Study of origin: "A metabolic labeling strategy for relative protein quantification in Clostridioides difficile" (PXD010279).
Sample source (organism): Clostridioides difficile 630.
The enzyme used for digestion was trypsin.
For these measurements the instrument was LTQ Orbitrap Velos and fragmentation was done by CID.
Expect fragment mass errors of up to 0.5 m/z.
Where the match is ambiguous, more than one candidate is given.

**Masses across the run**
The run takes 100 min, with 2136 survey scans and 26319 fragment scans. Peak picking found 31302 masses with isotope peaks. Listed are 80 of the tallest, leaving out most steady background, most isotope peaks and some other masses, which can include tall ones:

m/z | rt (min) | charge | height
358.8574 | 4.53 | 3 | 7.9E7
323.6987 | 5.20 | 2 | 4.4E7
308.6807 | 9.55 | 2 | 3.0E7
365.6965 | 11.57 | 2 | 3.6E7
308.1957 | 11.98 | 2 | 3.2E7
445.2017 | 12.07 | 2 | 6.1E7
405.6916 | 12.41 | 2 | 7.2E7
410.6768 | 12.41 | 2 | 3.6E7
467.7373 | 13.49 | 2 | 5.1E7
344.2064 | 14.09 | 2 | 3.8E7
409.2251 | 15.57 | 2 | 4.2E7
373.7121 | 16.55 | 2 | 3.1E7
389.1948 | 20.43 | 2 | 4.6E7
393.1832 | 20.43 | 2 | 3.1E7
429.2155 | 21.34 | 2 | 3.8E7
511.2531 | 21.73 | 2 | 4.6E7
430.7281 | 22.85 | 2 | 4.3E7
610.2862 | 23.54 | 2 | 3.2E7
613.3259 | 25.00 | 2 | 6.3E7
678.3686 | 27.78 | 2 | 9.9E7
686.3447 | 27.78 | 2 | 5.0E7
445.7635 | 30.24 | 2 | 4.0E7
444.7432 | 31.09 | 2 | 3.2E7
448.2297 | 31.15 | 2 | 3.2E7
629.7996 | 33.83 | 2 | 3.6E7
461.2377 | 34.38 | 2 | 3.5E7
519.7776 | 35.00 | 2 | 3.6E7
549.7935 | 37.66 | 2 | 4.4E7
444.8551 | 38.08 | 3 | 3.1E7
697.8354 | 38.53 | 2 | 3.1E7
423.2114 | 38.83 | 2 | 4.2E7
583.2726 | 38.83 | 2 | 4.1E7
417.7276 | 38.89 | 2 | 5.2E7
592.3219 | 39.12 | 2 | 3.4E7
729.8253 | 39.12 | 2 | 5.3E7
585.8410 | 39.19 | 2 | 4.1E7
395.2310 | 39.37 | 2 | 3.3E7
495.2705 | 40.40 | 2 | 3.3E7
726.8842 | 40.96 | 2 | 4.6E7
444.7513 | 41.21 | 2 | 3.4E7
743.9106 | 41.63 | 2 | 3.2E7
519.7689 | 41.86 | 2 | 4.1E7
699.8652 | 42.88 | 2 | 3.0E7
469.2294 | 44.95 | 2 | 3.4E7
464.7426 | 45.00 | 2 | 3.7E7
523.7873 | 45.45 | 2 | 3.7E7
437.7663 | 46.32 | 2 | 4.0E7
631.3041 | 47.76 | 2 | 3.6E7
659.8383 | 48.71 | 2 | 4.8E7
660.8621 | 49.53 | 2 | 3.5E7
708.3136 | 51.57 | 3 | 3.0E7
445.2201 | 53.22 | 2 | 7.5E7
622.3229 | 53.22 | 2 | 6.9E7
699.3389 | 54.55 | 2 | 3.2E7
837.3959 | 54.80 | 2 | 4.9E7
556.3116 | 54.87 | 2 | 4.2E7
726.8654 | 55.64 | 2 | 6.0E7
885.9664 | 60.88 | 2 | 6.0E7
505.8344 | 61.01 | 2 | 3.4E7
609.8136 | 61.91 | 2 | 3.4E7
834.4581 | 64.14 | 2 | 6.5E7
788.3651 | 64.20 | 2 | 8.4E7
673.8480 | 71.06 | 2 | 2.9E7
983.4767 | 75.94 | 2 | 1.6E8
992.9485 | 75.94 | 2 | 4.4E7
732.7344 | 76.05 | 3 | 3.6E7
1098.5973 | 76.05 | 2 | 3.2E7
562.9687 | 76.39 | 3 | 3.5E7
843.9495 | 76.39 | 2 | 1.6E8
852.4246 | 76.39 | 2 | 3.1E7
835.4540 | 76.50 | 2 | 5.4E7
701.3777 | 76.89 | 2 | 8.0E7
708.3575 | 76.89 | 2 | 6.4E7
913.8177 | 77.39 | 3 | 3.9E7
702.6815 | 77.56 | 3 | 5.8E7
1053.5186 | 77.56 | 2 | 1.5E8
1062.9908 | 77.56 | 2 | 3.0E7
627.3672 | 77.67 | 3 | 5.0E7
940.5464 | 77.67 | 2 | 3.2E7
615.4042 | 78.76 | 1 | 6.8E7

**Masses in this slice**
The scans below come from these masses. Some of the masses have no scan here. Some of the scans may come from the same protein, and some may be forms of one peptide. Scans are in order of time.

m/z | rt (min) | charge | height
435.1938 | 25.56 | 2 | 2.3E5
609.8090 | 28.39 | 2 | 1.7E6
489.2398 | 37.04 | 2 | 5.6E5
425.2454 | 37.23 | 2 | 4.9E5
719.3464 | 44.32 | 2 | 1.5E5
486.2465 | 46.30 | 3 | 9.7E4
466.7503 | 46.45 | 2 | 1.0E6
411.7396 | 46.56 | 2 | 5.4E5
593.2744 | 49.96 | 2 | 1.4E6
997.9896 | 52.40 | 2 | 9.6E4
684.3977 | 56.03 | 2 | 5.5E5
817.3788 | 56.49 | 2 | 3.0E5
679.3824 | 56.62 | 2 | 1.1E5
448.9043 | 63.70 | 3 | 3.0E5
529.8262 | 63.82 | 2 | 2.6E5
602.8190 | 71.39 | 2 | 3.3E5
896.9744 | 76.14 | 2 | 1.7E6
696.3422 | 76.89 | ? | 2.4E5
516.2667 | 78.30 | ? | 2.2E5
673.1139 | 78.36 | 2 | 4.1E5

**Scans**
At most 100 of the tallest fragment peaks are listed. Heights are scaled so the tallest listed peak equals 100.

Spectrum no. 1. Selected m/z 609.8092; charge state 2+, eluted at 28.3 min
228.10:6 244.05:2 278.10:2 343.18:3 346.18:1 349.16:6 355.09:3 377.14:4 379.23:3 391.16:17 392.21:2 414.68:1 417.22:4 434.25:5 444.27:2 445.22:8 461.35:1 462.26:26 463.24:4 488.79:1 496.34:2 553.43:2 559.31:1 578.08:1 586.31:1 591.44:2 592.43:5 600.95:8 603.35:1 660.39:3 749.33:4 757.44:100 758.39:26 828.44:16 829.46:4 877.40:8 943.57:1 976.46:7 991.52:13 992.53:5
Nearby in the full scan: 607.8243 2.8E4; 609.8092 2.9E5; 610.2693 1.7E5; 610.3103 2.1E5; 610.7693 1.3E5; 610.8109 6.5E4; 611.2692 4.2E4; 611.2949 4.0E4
Labelled peaks:
| m/z | ion |
|---|---|
| 660.39 | y_6 |
| 757.44 | y_7 |
| 379.23 | y_7²⁺ |
| 828.44 | y_8 |
| 991.52 | y_9 |
| 496.34 | y_9²⁺ |
| 228.10 | b_2 |
| 391.16 | b_3 |
| 462.26 | b_4 |
| 559.31 | b_5 |
| 444.27 | b_4-H2O |
| 445.22 | b_4-NH3 |
| 434.25 | a_4 |
| 600.95 | precursor-H2O²⁺ |
| 392.21 | b_3 iso1 |
| 463.24 | b_4 iso1 |
| 758.39 | y_7 iso1 |
| 829.46 | y_8 iso1 |
| 992.53 | y_9 iso1 |
Best match: INYAPGPTETR
Confidence: 99%
From: Aminotransferase, alanine--glyoxylate transaminase (CD630_25320, Q182L9)

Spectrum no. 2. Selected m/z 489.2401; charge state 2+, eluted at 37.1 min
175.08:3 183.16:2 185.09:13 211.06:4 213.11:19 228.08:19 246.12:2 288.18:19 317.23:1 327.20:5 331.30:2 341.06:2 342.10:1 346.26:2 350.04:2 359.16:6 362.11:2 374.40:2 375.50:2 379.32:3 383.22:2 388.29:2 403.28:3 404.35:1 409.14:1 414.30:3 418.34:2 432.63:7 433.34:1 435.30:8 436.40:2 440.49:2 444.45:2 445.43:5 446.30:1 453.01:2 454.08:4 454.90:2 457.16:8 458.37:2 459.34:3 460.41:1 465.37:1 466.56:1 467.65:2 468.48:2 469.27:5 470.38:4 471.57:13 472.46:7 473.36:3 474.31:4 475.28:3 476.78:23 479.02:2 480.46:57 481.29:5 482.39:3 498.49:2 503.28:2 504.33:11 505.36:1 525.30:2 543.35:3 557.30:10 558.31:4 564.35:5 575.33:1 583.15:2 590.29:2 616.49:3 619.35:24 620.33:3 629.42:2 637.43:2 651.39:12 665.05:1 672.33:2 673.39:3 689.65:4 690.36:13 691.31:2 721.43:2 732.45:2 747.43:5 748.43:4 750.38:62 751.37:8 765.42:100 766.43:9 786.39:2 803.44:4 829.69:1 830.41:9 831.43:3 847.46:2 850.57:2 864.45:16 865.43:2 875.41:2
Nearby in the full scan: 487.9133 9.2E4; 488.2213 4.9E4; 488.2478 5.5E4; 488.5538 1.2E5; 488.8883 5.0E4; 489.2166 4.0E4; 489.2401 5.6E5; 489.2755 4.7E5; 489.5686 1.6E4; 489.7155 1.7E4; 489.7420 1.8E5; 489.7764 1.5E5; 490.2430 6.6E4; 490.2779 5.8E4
Labelled peaks:
| m/z | ion |
|---|---|
| 175.08 | y_1 |
| 288.18 | y_2 |
| 403.28 | y_3 |
| 504.33 | y_4 |
| 619.35 | y_5 |
| 750.38 | y_6 |
| 864.45 | y_7 |
| 228.08 | b_2 |
| 359.16 | b_3 |
| 474.31 | b_4 |
| 690.36 | b_6 |
| 803.44 | b_7 |
| 732.45 | y_6-H2O |
| 211.06 | b_2-NH3 |
| 457.16 | b_4-NH3 |
| 557.30 | b_5-H2O |
| 672.33 | b_6-H2O |
| 786.39 | b_7-NH3 |
| 480.46 | precursor-H2O²⁺ |
| 505.36 | y_4 iso1 |
| 620.33 | y_5 iso1 |
| 691.31 | b_6 iso1 |
| 751.37 | y_6 iso1 |
| 865.43 | y_7 iso1 |
Best match: INMDTDLR
Confidence: 99%
From: Fructose-1,6-bisphosphate aldolase (fba, Q188J1)

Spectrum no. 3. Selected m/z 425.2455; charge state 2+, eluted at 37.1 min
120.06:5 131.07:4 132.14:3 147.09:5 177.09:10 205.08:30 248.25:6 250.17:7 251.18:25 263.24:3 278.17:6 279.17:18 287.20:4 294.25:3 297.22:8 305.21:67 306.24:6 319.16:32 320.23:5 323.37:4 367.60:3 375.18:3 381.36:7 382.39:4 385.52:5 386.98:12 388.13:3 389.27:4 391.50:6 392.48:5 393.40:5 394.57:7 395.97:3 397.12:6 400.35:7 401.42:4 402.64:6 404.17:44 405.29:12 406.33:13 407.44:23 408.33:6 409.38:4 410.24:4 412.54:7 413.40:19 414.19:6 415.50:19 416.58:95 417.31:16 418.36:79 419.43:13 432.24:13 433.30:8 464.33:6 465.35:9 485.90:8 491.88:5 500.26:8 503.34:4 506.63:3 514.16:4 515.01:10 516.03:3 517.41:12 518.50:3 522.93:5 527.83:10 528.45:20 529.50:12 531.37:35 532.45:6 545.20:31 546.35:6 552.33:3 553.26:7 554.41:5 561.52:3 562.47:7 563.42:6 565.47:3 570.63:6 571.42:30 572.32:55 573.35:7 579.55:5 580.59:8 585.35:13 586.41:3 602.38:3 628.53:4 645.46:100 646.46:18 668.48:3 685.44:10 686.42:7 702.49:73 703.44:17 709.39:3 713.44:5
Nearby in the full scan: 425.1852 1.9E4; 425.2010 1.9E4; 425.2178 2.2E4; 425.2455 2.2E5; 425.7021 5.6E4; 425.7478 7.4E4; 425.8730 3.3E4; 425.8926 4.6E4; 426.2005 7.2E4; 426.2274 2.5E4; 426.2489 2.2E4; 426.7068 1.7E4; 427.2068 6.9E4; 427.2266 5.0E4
Labelled peaks:
| m/z | ion |
|---|---|
| 147.09 | y_1 |
| 248.25 | y_2 |
| 305.21 | y_3 |
| 418.36 | y_4 |
| 531.37 | y_5 |
| 645.46 | y_6 |
| 702.49 | y_7 |
| 205.08 | b_2 |
| 319.16 | b_3 |
| 432.24 | b_4 |
| 545.20 | b_5 |
| 602.38 | b_6 |
| 287.20 | y_3-H2O |
| 585.35 | b_6-NH3 |
| 177.09 | a_2 |
| 685.44 | y_7-NH3 or b_7-H2O |
| 416.58 | precursor-H2O²⁺ |
| 419.43 | y_4 iso1 |
| 532.45 | y_5 iso1 |
| 546.35 | b_5 iso1 |
| 586.41 | b_6-NH3 iso1 |
| 646.46 | y_6 iso1 |
Best match: FGNIIGTK
Confidence: 99%
From: Aminotransferase, alanine--glyoxylate transaminase (CD630_25320, Q182L9)

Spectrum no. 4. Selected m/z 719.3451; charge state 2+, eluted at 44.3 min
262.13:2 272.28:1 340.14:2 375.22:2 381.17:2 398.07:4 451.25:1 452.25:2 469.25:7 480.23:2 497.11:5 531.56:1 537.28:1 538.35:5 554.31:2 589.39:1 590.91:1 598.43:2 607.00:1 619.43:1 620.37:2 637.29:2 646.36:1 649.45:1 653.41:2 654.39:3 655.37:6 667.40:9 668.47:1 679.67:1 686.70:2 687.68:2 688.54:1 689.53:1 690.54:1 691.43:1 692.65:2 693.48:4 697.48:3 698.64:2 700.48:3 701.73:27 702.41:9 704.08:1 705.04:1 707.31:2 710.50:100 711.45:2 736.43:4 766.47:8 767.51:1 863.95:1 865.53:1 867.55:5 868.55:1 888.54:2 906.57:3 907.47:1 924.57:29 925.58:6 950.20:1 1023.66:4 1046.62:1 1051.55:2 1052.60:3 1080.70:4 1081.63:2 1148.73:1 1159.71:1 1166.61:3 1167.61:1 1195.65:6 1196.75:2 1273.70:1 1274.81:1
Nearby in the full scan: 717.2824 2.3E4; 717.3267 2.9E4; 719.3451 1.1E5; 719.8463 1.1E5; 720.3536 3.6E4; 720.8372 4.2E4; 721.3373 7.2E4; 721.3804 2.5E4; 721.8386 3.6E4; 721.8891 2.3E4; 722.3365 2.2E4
Labelled peaks:
| m/z | ion |
|---|---|
| 375.22 | y_3 |
| 538.35 | y_4 |
| 667.40 | y_5 |
| 766.47 | y_6 |
| 867.55 | y_7 |
| 924.57 | y_8 |
| 1023.66 | y_9 |
| 1080.70 | y_10 |
| 1195.65 | y_11 |
| 598.43 | y_11²⁺ |
| 906.57 | y_8-H2O |
| 398.07 | b_4-NH3 |
| 554.31 | b_6-NH3 |
| 654.39 | b_7-H2O |
| 710.50 | precursor-H2O²⁺ |
| 668.47 | y_5 iso1 |
| 767.51 | y_6 iso1 |
| 868.55 | y_7 iso1 |
| 925.58 | y_8 iso1 |
| 1081.63 | y_10 iso1 |
| 1196.75 | y_11 iso1 |
Best match: QNN(+0.98)GVGTVEYLDK
Confidence: 95%
From: Amidohydrolase (CD630_27050, Q183D9)

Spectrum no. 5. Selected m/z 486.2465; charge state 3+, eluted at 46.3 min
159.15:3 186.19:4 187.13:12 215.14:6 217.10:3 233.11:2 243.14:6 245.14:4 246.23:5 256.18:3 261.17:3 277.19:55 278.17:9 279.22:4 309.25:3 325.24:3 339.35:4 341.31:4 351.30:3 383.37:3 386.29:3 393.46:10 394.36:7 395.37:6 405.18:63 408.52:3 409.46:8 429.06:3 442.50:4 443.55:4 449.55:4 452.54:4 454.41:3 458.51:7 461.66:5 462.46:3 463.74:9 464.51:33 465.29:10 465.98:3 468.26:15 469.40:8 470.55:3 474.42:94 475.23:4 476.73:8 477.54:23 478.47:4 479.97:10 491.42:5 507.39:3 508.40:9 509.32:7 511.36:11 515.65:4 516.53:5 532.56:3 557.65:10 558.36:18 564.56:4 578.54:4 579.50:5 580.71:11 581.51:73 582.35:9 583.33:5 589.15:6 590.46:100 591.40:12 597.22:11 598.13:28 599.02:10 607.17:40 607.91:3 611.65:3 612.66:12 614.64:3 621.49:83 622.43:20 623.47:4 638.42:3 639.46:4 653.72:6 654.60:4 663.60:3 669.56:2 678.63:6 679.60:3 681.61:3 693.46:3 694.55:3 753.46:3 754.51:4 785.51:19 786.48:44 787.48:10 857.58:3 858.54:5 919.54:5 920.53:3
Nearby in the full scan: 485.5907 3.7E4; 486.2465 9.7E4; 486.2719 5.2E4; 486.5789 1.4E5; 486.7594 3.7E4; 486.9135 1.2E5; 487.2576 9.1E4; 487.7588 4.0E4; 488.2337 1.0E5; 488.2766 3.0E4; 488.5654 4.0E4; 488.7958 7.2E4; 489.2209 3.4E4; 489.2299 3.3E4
Labelled peaks: none made
Best match: no peptide assigned

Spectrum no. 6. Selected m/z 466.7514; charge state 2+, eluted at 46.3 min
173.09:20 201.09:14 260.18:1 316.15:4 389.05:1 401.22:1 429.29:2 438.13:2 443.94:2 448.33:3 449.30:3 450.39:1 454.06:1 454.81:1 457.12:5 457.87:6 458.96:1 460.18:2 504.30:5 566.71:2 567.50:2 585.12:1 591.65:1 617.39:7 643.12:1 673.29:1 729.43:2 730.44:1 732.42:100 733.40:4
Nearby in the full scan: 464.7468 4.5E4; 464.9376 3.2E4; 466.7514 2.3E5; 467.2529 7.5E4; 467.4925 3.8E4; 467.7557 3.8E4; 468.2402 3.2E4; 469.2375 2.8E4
Labelled peaks:
| m/z | ion |
|---|---|
| 260.18 | y_2 |
| 504.30 | y_4 |
| 617.39 | y_5 |
| 732.42 | y_6 |
| 201.09 | b_2 |
| 316.15 | b_3 |
| 429.29 | b_4 |
| 673.29 | b_6 |
| 173.09 | a_2 |
| 457.87 | precursor-H2O²⁺ |
| 733.40 | y_6 iso1 |
Best match: SIDIDELK
Confidence: 99%
From: Aminotransferase, alanine--glyoxylate transaminase (CD630_25320, Q182L9)

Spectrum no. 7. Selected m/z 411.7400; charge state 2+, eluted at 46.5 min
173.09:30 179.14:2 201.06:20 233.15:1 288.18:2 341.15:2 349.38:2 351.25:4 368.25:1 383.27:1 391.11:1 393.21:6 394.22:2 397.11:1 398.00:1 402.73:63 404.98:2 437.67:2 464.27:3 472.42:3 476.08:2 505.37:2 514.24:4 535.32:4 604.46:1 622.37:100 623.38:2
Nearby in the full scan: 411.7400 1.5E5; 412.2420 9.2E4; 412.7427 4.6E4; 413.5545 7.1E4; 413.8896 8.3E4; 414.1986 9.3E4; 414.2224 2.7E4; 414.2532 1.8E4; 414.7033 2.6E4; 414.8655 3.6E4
Labelled peaks:
| m/z | ion |
|---|---|
| 351.25 | y_3 |
| 464.27 | y_4 |
| 535.32 | y_5 |
| 622.37 | y_6 |
| 201.06 | b_2 |
| 472.42 | b_5 |
| 173.09 | a_2 |
| 402.73 | precursor-H2O²⁺ |
| 623.38 | y_6 iso1 |
Best match: SLSALGFK
Confidence: 99%
From: Aminotransferase, alanine--glyoxylate transaminase (CD630_25320, Q182L9)

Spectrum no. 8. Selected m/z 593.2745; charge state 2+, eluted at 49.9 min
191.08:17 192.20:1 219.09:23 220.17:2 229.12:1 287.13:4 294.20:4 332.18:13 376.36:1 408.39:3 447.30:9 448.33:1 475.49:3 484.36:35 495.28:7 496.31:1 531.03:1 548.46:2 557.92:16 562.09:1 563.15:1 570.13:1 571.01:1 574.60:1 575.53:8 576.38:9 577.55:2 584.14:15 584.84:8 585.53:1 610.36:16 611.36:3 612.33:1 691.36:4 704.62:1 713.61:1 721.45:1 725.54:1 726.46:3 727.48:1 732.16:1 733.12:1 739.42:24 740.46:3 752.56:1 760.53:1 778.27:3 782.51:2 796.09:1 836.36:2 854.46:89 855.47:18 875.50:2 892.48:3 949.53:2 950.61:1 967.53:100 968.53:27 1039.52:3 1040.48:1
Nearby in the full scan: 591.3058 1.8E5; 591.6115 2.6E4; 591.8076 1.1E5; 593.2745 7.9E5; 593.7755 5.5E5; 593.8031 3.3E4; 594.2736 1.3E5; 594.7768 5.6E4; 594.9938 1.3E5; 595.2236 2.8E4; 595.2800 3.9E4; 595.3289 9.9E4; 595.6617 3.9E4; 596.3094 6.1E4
Labelled peaks:
| m/z | ion |
|---|---|
| 294.20 | y_2 |
| 408.39 | y_3 |
| 495.28 | y_4 |
| 610.36 | y_5 |
| 739.42 | y_6 |
| 854.46 | y_7 |
| 967.53 | y_8 |
| 484.36 | y_8²⁺ |
| 557.92 | y_9²⁺ |
| 219.09 | b_2 |
| 332.18 | b_3 |
| 447.30 | b_4 |
| 576.38 | b_5 |
| 691.36 | b_6 |
| 778.27 | b_7 |
| 892.48 | b_8 |
| 1039.52 | b_9 |
| 191.08 | a_2 |
| 584.14 | precursor-H2O²⁺ |
| 448.33 | b_4 iso1 |
| 496.31 | y_4 iso1 |
| 577.55 | b_5 iso1 |
| 611.36 | y_5 iso1 |
| 740.46 | y_6 iso1 |
| 855.47 | y_7 iso1 |
| 968.53 | y_8 iso1 |
| 1040.48 | b_9 iso1 |
Best match: AFLDEDSNFK
Confidence: 99%
From: Aminotransferase, alanine--glyoxylate transaminase (CD630_25320, Q182L9)

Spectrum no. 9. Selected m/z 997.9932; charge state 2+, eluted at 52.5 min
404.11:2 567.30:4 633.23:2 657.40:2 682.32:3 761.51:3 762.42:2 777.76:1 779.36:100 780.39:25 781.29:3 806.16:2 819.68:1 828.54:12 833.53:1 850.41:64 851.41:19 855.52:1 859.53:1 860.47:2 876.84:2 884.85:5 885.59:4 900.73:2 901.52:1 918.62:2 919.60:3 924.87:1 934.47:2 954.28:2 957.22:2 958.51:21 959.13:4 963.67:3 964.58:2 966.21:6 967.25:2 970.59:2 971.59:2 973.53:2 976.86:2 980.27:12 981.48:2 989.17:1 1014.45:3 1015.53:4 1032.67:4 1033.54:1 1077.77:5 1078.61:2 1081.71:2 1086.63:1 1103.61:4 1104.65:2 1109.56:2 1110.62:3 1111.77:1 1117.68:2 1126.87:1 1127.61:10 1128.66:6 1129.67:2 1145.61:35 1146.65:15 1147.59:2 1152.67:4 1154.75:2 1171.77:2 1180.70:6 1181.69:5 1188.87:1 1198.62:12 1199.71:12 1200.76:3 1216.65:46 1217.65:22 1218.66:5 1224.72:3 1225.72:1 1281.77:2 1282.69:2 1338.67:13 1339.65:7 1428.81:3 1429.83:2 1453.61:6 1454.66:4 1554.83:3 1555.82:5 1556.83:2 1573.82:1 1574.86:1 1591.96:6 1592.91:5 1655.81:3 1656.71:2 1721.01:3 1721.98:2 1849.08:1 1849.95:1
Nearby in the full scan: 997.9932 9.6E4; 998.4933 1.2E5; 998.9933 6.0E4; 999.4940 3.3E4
Labelled peaks:
| m/z | ion |
|---|---|
| 567.30 | y_4 |
| 682.32 | y_5 |
| 779.36 | y_6 |
| 850.41 | y_7 |
| 1224.72 | y_10 |
| 1338.67 | y_12 |
| 1453.61 | y_13 |
| 1554.83 | y_14 |
| 1655.81 | y_15 |
| 828.54 | y_15²⁺ |
| 884.85 | y_16²⁺ |
| 1032.67 | b_10 |
| 1145.61 | b_11 |
| 1216.65 | b_12 |
| 1428.81 | b_14 |
| 1014.45 | b_10-H2O |
| 1015.53 | b_10-NH3 |
| 1127.61 | b_11-H2O |
| 1198.62 | b_12-H2O |
| 1199.71 | b_12-NH3 |
| 1117.68 | a_11 |
| 780.39 | y_6 iso1 |
| 851.41 | y_7 iso1 |
| 1033.54 | b_10 iso1 |
| 1146.65 | b_11 iso1 |
| 1200.76 | b_12-NH3 iso1 |
| 1217.65 | b_12 iso1 |
| 1225.72 | y_10 iso1 |
| 1339.65 | y_12 iso1 |
| 1429.83 | b_14 iso1 |
| 1454.66 | y_13 iso1 |
| 1656.71 | y_15 iso1 |
Best match: LLITTDGGM(+15.99)NIAPDYEQK
Confidence: 99%
From: Phosphate butyryltransferase (Phosphotransbutyrylase) (ptb1, Q189Q9)

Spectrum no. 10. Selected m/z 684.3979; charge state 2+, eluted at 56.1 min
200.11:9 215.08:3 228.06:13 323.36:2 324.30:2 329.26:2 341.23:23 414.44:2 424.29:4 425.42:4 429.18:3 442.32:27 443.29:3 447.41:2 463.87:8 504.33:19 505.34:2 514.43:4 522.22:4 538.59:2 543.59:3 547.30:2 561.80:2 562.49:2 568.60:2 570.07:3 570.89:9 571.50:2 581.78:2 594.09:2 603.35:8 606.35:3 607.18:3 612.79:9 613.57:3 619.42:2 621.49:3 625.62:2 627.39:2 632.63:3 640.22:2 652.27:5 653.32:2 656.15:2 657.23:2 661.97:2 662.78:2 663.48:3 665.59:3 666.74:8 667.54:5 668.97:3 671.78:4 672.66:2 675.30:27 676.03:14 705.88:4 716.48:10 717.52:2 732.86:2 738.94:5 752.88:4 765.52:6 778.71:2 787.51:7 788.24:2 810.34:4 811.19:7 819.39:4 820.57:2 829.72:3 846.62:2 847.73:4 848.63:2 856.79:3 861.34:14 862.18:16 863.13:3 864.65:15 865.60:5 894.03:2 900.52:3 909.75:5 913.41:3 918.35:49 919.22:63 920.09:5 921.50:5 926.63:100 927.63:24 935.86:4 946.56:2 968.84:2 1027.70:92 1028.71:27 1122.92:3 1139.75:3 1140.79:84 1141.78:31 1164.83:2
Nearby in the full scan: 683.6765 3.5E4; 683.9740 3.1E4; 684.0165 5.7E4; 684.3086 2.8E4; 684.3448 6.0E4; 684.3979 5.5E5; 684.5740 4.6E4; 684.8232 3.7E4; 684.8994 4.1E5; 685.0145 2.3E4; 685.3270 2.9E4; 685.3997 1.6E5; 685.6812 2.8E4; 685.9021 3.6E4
Labelled peaks:
| m/z | ion |
|---|---|
| 447.41 | y_4 |
| 504.33 | y_5 |
| 603.35 | y_6 |
| 716.48 | y_7 |
| 926.63 | y_9 |
| 463.87 | y_9²⁺ |
| 1027.70 | y_10 |
| 1140.79 | y_11 |
| 570.89 | y_11²⁺ |
| 228.06 | b_2 |
| 341.23 | b_3 |
| 442.32 | b_4 |
| 765.52 | b_7 |
| 864.65 | b_8 |
| 1164.83 | b_11 |
| 323.36 | b_3-H2O |
| 424.29 | b_4-H2O |
| 425.42 | b_4-NH3 |
| 846.62 | b_8-H2O |
| 200.11 | a_2 |
| 675.30 | precursor-H2O²⁺ |
| 443.29 | b_4 iso1 |
| 505.34 | y_5 iso1 |
| 717.52 | y_7 iso1 |
| 865.60 | b_8 iso1 |
| 927.63 | y_9 iso1 |
| 1028.71 | y_10 iso1 |
| 1141.78 | y_11 iso1 |
Best match: NIITPILVGNEGK
Confidence: 99%
From: Phosphate butyryltransferase (Phosphotransbutyrylase) (ptb1, Q189Q9)

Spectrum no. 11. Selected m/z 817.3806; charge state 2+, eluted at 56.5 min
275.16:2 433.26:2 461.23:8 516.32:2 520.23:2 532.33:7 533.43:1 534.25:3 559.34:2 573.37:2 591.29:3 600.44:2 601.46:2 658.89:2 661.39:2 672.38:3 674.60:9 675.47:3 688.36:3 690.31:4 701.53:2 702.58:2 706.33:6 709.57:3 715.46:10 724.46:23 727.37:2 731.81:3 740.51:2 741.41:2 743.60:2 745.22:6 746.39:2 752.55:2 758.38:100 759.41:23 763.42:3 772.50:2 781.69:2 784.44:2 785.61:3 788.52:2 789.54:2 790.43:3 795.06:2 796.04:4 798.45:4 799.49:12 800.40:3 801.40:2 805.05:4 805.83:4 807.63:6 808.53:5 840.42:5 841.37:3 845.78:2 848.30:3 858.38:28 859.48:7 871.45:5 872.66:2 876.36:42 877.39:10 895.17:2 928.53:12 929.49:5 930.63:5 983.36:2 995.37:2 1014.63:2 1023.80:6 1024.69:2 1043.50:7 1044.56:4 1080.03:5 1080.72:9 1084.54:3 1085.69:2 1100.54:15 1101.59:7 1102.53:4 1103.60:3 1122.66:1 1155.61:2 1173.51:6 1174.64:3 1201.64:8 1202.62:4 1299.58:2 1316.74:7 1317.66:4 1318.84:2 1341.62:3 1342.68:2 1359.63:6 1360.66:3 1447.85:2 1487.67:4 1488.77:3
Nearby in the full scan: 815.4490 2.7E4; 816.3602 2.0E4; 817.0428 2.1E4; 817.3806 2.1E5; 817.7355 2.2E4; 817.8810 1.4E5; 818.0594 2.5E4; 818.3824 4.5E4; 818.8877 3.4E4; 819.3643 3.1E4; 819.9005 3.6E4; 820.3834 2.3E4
Labelled peaks:
| m/z | ion |
|---|---|
| 275.16 | y_2 |
| 461.23 | y_3 |
| 532.33 | y_4 |
| 661.39 | y_5 |
| 758.38 | y_6 |
| 871.45 | y_7 |
| 928.53 | y_8 |
| 1043.50 | y_9 |
| 1100.54 | y_10 |
| 1201.64 | y_11 |
| 601.46 | y_11²⁺ |
| 1316.74 | y_12 |
| 658.89 | y_12²⁺ |
| 724.46 | y_13²⁺ |
| 433.26 | b_4 |
| 534.25 | b_5 |
| 591.29 | b_6 |
| 706.33 | b_7 |
| 763.42 | b_8 |
| 876.36 | b_9 |
| 1102.53 | b_11 |
| 1173.51 | b_12 |
| 1359.63 | b_13 |
| 1487.67 | b_14 |
| 715.46 | y_13-H2O²⁺ |
| 688.36 | b_7-H2O |
| 745.22 | b_8-H2O |
| 858.38 | b_9-H2O |
| 1084.54 | b_11-H2O |
| 1155.61 | b_12-H2O |
| 1341.62 | b_13-H2O |
| 533.43 | y_4 iso1 |
| 746.39 | b_8-H2O iso1 |
| 759.41 | y_6 iso1 |
| 859.48 | b_9-H2O iso1 |
| 877.39 | b_9 iso1 |
| 929.49 | y_8 iso1 |
| 1044.56 | y_9 iso1 |
| 1085.69 | b_11-H2O iso1 |
| 1101.59 | y_10 iso1 |
| 1103.60 | b_11 iso1 |
| 1174.64 | b_12 iso1 |
| 1202.62 | y_11 iso1 |
| 1317.66 | y_12 iso1 |
| 1342.68 | b_13-H2O iso1 |
| 1360.66 | b_13 iso1 |
| 1488.77 | b_14 iso1 |
Best match: SVMDTGDGLPEAWQK
Confidence: 99%
From: Amidohydrolase (CD630_27050, Q183D9)

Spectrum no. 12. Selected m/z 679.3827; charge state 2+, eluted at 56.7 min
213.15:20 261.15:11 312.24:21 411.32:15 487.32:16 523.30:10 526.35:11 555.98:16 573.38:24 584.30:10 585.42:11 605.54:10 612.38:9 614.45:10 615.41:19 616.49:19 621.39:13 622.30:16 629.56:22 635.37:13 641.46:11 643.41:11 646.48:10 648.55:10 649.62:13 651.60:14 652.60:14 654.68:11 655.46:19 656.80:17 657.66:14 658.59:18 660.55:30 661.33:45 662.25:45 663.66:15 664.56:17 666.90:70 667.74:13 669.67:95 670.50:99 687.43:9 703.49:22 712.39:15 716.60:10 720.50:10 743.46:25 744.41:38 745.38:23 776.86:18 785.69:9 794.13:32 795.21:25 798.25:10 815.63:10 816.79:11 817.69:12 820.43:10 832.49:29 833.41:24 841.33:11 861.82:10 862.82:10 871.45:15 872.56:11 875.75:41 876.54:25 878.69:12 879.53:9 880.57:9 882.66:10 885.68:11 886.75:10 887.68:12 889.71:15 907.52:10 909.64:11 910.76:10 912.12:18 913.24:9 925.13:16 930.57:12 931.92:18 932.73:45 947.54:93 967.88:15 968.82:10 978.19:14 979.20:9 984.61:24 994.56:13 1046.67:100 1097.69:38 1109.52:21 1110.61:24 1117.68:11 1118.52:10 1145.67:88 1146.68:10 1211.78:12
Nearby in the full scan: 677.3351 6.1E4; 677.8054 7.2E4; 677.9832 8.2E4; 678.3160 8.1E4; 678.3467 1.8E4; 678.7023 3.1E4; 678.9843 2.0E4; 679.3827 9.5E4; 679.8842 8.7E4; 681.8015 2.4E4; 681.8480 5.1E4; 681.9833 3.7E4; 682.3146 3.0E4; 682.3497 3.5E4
Labelled peaks:
| m/z | ion |
|---|---|
| 261.15 | y_2 |
| 487.32 | y_4 |
| 616.49 | y_5 |
| 703.49 | y_6 |
| 832.49 | y_7 |
| 947.54 | y_8 |
| 1046.67 | y_9 |
| 1145.67 | y_10 |
| 573.38 | y_10²⁺ |
| 213.15 | b_2 |
| 312.24 | b_3 |
| 411.32 | b_4 |
| 526.35 | b_5 |
| 655.46 | b_6 |
| 871.45 | b_8 |
| 984.61 | b_9 |
| 1097.69 | b_10 |
| 1211.78 | b_11 |
| 670.50 | precursor-H2O²⁺ |
| 872.56 | b_8 iso1 |
| 1146.68 | y_10 iso1 |
Best match: VLVVDESELLNK
Confidence: 99%
From: Amidohydrolase (CD630_27050, Q183D9)

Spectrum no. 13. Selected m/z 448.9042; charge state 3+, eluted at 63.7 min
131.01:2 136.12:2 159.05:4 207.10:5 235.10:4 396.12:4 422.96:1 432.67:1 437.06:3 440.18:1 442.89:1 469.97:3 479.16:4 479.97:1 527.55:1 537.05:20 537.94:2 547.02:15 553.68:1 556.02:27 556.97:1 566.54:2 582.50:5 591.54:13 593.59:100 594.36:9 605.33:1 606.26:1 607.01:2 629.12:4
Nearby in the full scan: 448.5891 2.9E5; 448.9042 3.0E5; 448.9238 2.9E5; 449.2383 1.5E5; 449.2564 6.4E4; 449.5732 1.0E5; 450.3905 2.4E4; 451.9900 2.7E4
Labelled peaks:
| m/z | ion |
|---|---|
| 479.16 | y_8²⁺ |
| 556.02 | y_10²⁺ |
| 591.54 | y_11²⁺ |
| 235.10 | b_2 |
| 469.97 | y_8-H2O²⁺ |
| 547.02 | y_10-H2O²⁺ |
| 582.50 | y_11-H2O²⁺ |
| 207.10 | a_2 |
Best match: YAGPHTLVEMVK
Confidence: 90%
From: Fructose-1,6-bisphosphate aldolase (fba, Q188J1)

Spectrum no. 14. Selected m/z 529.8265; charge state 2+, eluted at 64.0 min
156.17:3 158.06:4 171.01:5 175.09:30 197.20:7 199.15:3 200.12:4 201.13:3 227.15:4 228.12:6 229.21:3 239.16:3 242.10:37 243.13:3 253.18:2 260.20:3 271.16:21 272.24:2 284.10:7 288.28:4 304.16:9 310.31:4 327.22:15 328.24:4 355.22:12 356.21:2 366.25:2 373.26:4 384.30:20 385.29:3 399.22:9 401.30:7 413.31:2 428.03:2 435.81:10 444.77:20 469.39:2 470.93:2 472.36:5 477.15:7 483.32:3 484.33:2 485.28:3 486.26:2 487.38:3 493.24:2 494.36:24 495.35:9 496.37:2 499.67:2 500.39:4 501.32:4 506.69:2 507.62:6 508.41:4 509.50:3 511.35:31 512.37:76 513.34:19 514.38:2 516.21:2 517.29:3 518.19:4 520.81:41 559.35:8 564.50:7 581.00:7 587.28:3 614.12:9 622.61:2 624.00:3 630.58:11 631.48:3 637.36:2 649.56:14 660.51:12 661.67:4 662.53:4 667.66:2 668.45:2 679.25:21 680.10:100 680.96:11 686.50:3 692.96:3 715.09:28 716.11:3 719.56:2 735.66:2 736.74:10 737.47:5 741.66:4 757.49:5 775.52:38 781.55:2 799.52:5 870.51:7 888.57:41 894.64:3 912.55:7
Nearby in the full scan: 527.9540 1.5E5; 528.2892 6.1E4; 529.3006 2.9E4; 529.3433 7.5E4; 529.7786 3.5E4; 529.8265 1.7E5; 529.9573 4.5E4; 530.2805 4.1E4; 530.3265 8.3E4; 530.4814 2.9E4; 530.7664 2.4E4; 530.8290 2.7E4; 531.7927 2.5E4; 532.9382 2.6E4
Labelled peaks:
| m/z | ion |
|---|---|
| 260.20 | y_2 |
| 373.26 | y_3 |
| 472.36 | y_4 |
| 660.51 | y_6 |
| 775.52 | y_7 |
| 888.57 | y_8 |
| 444.77 | y_8²⁺ |
| 171.01 | b_2 |
| 284.10 | b_3 |
| 399.22 | b_4 |
| 500.39 | b_5 |
| 587.28 | b_6 |
| 686.50 | b_7 |
| 799.52 | b_8 |
| 912.55 | b_9 |
| 242.10 | y_2-H2O |
| 355.22 | y_3-H2O |
| 757.49 | y_7-H2O |
| 435.81 | y_8-H2O²⁺ |
| 668.45 | b_7-H2O |
| 781.55 | b_8-H2O |
| 894.64 | b_9-H2O |
| 520.81 | precursor-H2O²⁺ |
| 661.67 | y_6 iso1 |
Best match: GLLDTSVILK
Confidence: 99%
From: Phosphate butyryltransferase (Phosphotransbutyrylase) (ptb1, Q189Q9)

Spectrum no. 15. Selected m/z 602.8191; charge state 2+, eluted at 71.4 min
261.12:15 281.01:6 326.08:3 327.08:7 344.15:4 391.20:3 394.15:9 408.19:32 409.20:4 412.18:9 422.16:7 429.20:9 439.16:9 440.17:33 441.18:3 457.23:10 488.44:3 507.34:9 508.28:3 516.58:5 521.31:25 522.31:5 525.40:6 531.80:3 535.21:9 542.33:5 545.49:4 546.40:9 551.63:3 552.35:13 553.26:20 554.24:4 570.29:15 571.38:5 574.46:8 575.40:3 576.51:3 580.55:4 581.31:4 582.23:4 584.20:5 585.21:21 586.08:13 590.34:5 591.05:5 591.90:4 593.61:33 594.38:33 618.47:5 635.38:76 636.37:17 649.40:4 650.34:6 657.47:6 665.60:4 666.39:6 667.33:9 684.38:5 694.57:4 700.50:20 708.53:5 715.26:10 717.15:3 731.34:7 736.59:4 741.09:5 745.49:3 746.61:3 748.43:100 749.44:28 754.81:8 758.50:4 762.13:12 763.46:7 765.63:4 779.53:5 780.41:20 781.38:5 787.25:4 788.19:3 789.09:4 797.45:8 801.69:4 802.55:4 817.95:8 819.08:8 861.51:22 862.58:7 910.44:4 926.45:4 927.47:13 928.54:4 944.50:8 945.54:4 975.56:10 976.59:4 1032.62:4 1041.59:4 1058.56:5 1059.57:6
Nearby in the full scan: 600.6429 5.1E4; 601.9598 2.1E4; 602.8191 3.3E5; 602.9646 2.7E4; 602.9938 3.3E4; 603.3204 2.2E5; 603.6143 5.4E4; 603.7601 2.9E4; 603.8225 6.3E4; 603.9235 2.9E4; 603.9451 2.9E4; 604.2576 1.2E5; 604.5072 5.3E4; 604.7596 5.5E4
Labelled peaks:
| m/z | ion |
|---|---|
| 261.12 | y_2 |
| 408.19 | y_3 |
| 521.31 | y_4 |
| 635.38 | y_5 |
| 748.43 | y_6 |
| 861.51 | y_7 |
| 975.56 | y_8 |
| 1032.62 | y_9 |
| 344.15 | b_4 |
| 457.23 | b_5 |
| 570.29 | b_6 |
| 684.38 | b_7 |
| 797.45 | b_8 |
| 944.50 | b_9 |
| 1058.56 | b_10 |
| 391.20 | y_3-NH3 |
| 326.08 | b_4-H2O |
| 327.08 | b_4-NH3 |
| 439.16 | b_5-H2O |
| 440.17 | b_5-NH3 |
| 552.35 | b_6-H2O |
| 553.26 | b_6-NH3 |
| 666.39 | b_7-H2O |
| 667.33 | b_7-NH3 |
| 780.41 | b_8-NH3 |
| 926.45 | b_9-H2O |
| 927.47 | b_9-NH3 |
| 1041.59 | b_10-NH3 |
| 429.20 | a_5 |
| 593.61 | precursor-H2O²⁺ |
| 409.20 | y_3 iso1 |
| 441.18 | b_5-NH3 iso1 |
| 522.31 | y_4 iso1 |
| 554.24 | b_6-NH3 iso1 |
| 571.38 | b_6 iso1 |
| 636.37 | y_5 iso1 |
| 749.44 | y_6 iso1 |
| 781.38 | b_8-NH3 iso1 |
| 862.58 | y_7 iso1 |
| 928.54 | b_9-NH3 iso1 |
| 945.54 | b_9 iso1 |
| 976.59 | y_8 iso1 |
Best match: GN(+0.98)GNLLNLFNK
Confidence: 98%
From: Aminotransferase, alanine--glyoxylate transaminase (CD630_25320, Q182L9)

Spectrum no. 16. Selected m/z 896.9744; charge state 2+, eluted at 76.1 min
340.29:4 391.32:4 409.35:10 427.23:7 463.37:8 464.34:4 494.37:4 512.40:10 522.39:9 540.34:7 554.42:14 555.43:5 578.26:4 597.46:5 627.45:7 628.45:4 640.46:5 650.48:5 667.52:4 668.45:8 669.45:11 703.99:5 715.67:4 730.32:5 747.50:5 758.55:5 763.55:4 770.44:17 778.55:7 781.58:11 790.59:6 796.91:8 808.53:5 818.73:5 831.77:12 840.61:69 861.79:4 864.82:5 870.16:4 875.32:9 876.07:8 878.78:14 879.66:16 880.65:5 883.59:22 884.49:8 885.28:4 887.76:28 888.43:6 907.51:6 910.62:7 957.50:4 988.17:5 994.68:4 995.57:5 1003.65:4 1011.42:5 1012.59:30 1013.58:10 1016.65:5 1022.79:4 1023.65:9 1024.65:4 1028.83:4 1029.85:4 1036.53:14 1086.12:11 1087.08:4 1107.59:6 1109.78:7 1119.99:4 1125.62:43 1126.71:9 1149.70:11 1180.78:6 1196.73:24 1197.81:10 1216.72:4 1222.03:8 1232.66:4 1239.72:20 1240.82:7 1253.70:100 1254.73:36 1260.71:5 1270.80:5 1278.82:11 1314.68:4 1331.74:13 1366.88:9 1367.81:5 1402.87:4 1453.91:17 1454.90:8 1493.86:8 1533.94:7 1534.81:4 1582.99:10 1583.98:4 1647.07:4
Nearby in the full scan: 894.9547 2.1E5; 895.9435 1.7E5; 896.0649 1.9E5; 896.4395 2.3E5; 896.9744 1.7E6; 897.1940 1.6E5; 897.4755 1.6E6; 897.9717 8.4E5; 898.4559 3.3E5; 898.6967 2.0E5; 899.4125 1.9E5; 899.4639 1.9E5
Labelled peaks:
| m/z | ion |
|---|---|
| 391.32 | y_3 |
| 554.42 | y_4 |
| 669.45 | y_5 |
| 770.44 | y_6 |
| 883.59 | y_7 |
| 1012.59 | y_8 |
| 1125.62 | y_9 |
| 1196.73 | y_10 |
| 1253.70 | y_11 |
| 627.45 | y_11²⁺ |
| 1366.88 | y_12 |
| 1453.91 | y_13 |
| 1582.99 | y_14 |
| 840.61 | y_15²⁺ |
| 340.29 | b_3 |
| 427.23 | b_4 |
| 540.34 | b_5 |
| 597.46 | b_6 |
| 668.45 | b_7 |
| 781.58 | b_8 |
| 910.62 | b_9 |
| 1023.65 | b_10 |
| 1239.72 | b_12 |
| 1402.87 | b_13 |
| 1533.94 | b_14 |
| 1647.07 | b_15 |
| 994.68 | y_8-H2O |
| 995.57 | y_8-NH3 |
| 831.77 | y_15-H2O²⁺ |
| 409.35 | b_4-H2O |
| 522.39 | b_5-H2O |
| 650.48 | b_7-H2O |
| 763.55 | b_8-H2O |
| 512.40 | a_5 |
| 640.46 | a_7 |
| 555.43 | y_4 iso1 |
| 884.49 | y_7 iso1 |
| 1013.58 | y_8 iso1 |
| 1024.65 | b_10 iso1 |
| 1126.71 | y_9 iso1 |
| 1197.81 | y_10 iso1 |
| 1240.82 | b_12 iso1 |
| 1254.73 | y_11 iso1 |
| 1367.81 | y_12 iso1 |
| 1454.90 | y_13 iso1 |
| 1534.81 | b_14 iso1 |
| 1583.98 | y_14 iso1 |
Best match: IPESIGALELTDYMLK
Confidence: 99%
From: Aminotransferase, alanine--glyoxylate transaminase (CD630_25320, Q182L9)

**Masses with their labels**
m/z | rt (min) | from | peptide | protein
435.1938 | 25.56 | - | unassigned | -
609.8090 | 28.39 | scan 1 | INYAPGPTETR | Aminotransferase, alanine--glyoxylate transaminase (Q182L9)
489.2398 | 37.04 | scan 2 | INMDTDLR | fba
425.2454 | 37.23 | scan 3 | FGNIIGTK | Aminotransferase, alanine--glyoxylate transaminase (Q182L9)
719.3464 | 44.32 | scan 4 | QNN(+0.98)GVGTVEYLDK | Amidohydrolase (Q183D9)
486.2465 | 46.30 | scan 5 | unassigned | -
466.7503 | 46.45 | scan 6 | SIDIDELK | Aminotransferase, alanine--glyoxylate transaminase (Q182L9)
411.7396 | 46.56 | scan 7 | SLSALGFK | Aminotransferase, alanine--glyoxylate transaminase (Q182L9)
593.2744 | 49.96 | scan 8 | AFLDEDSNFK | Aminotransferase, alanine--glyoxylate transaminase (Q182L9)
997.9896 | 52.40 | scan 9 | LLITTDGGM(+15.99)NIAPDYEQK | ptb1
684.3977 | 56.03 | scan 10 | NIITPILVGNEGK | ptb1
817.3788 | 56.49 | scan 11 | SVMDTGDGLPEAWQK | Amidohydrolase (Q183D9)
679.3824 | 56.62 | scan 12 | VLVVDESELLNK | Amidohydrolase (Q183D9)
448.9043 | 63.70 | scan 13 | YAGPHTLVEMVK | fba
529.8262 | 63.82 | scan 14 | GLLDTSVILK | ptb1
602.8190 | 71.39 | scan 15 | GN(+0.98)GNLLNLFNK | Aminotransferase, alanine--glyoxylate transaminase (Q182L9)
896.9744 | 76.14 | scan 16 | IPESIGALELTDYMLK | Aminotransferase, alanine--glyoxylate transaminase (Q182L9)
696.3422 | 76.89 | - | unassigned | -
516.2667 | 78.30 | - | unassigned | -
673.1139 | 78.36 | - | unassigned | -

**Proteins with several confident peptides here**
- Scans 1, 3, 6, 7, 8, 15 and 16: 7 peptides of Aminotransferase, alanine--glyoxylate transaminase (CD630_25320, Q182L9). These scans cover residues 5-15, 46-53, 114-131, 302-317 and 359-377 of its 380 residues.
- Scans 2 and 13: 2 peptides of Fructose-1,6-bisphosphate aldolase (fba, Q188J1). These scans cover residues 56-67 and 251-258 of its 308 residues.
- Scans 4, 11 and 12: 3 peptides of Amidohydrolase (CD630_27050, Q183D9). These scans cover residues 149-163, 234-246 and 419-430 of its 454 residues.
- Scans 9, 10 and 14: 3 peptides of Phosphate butyryltransferase (Phosphotransbutyrylase) (ptb1, Q189Q9). These scans cover residues 41-53, 98-107 and 136-153 of its 303 residues.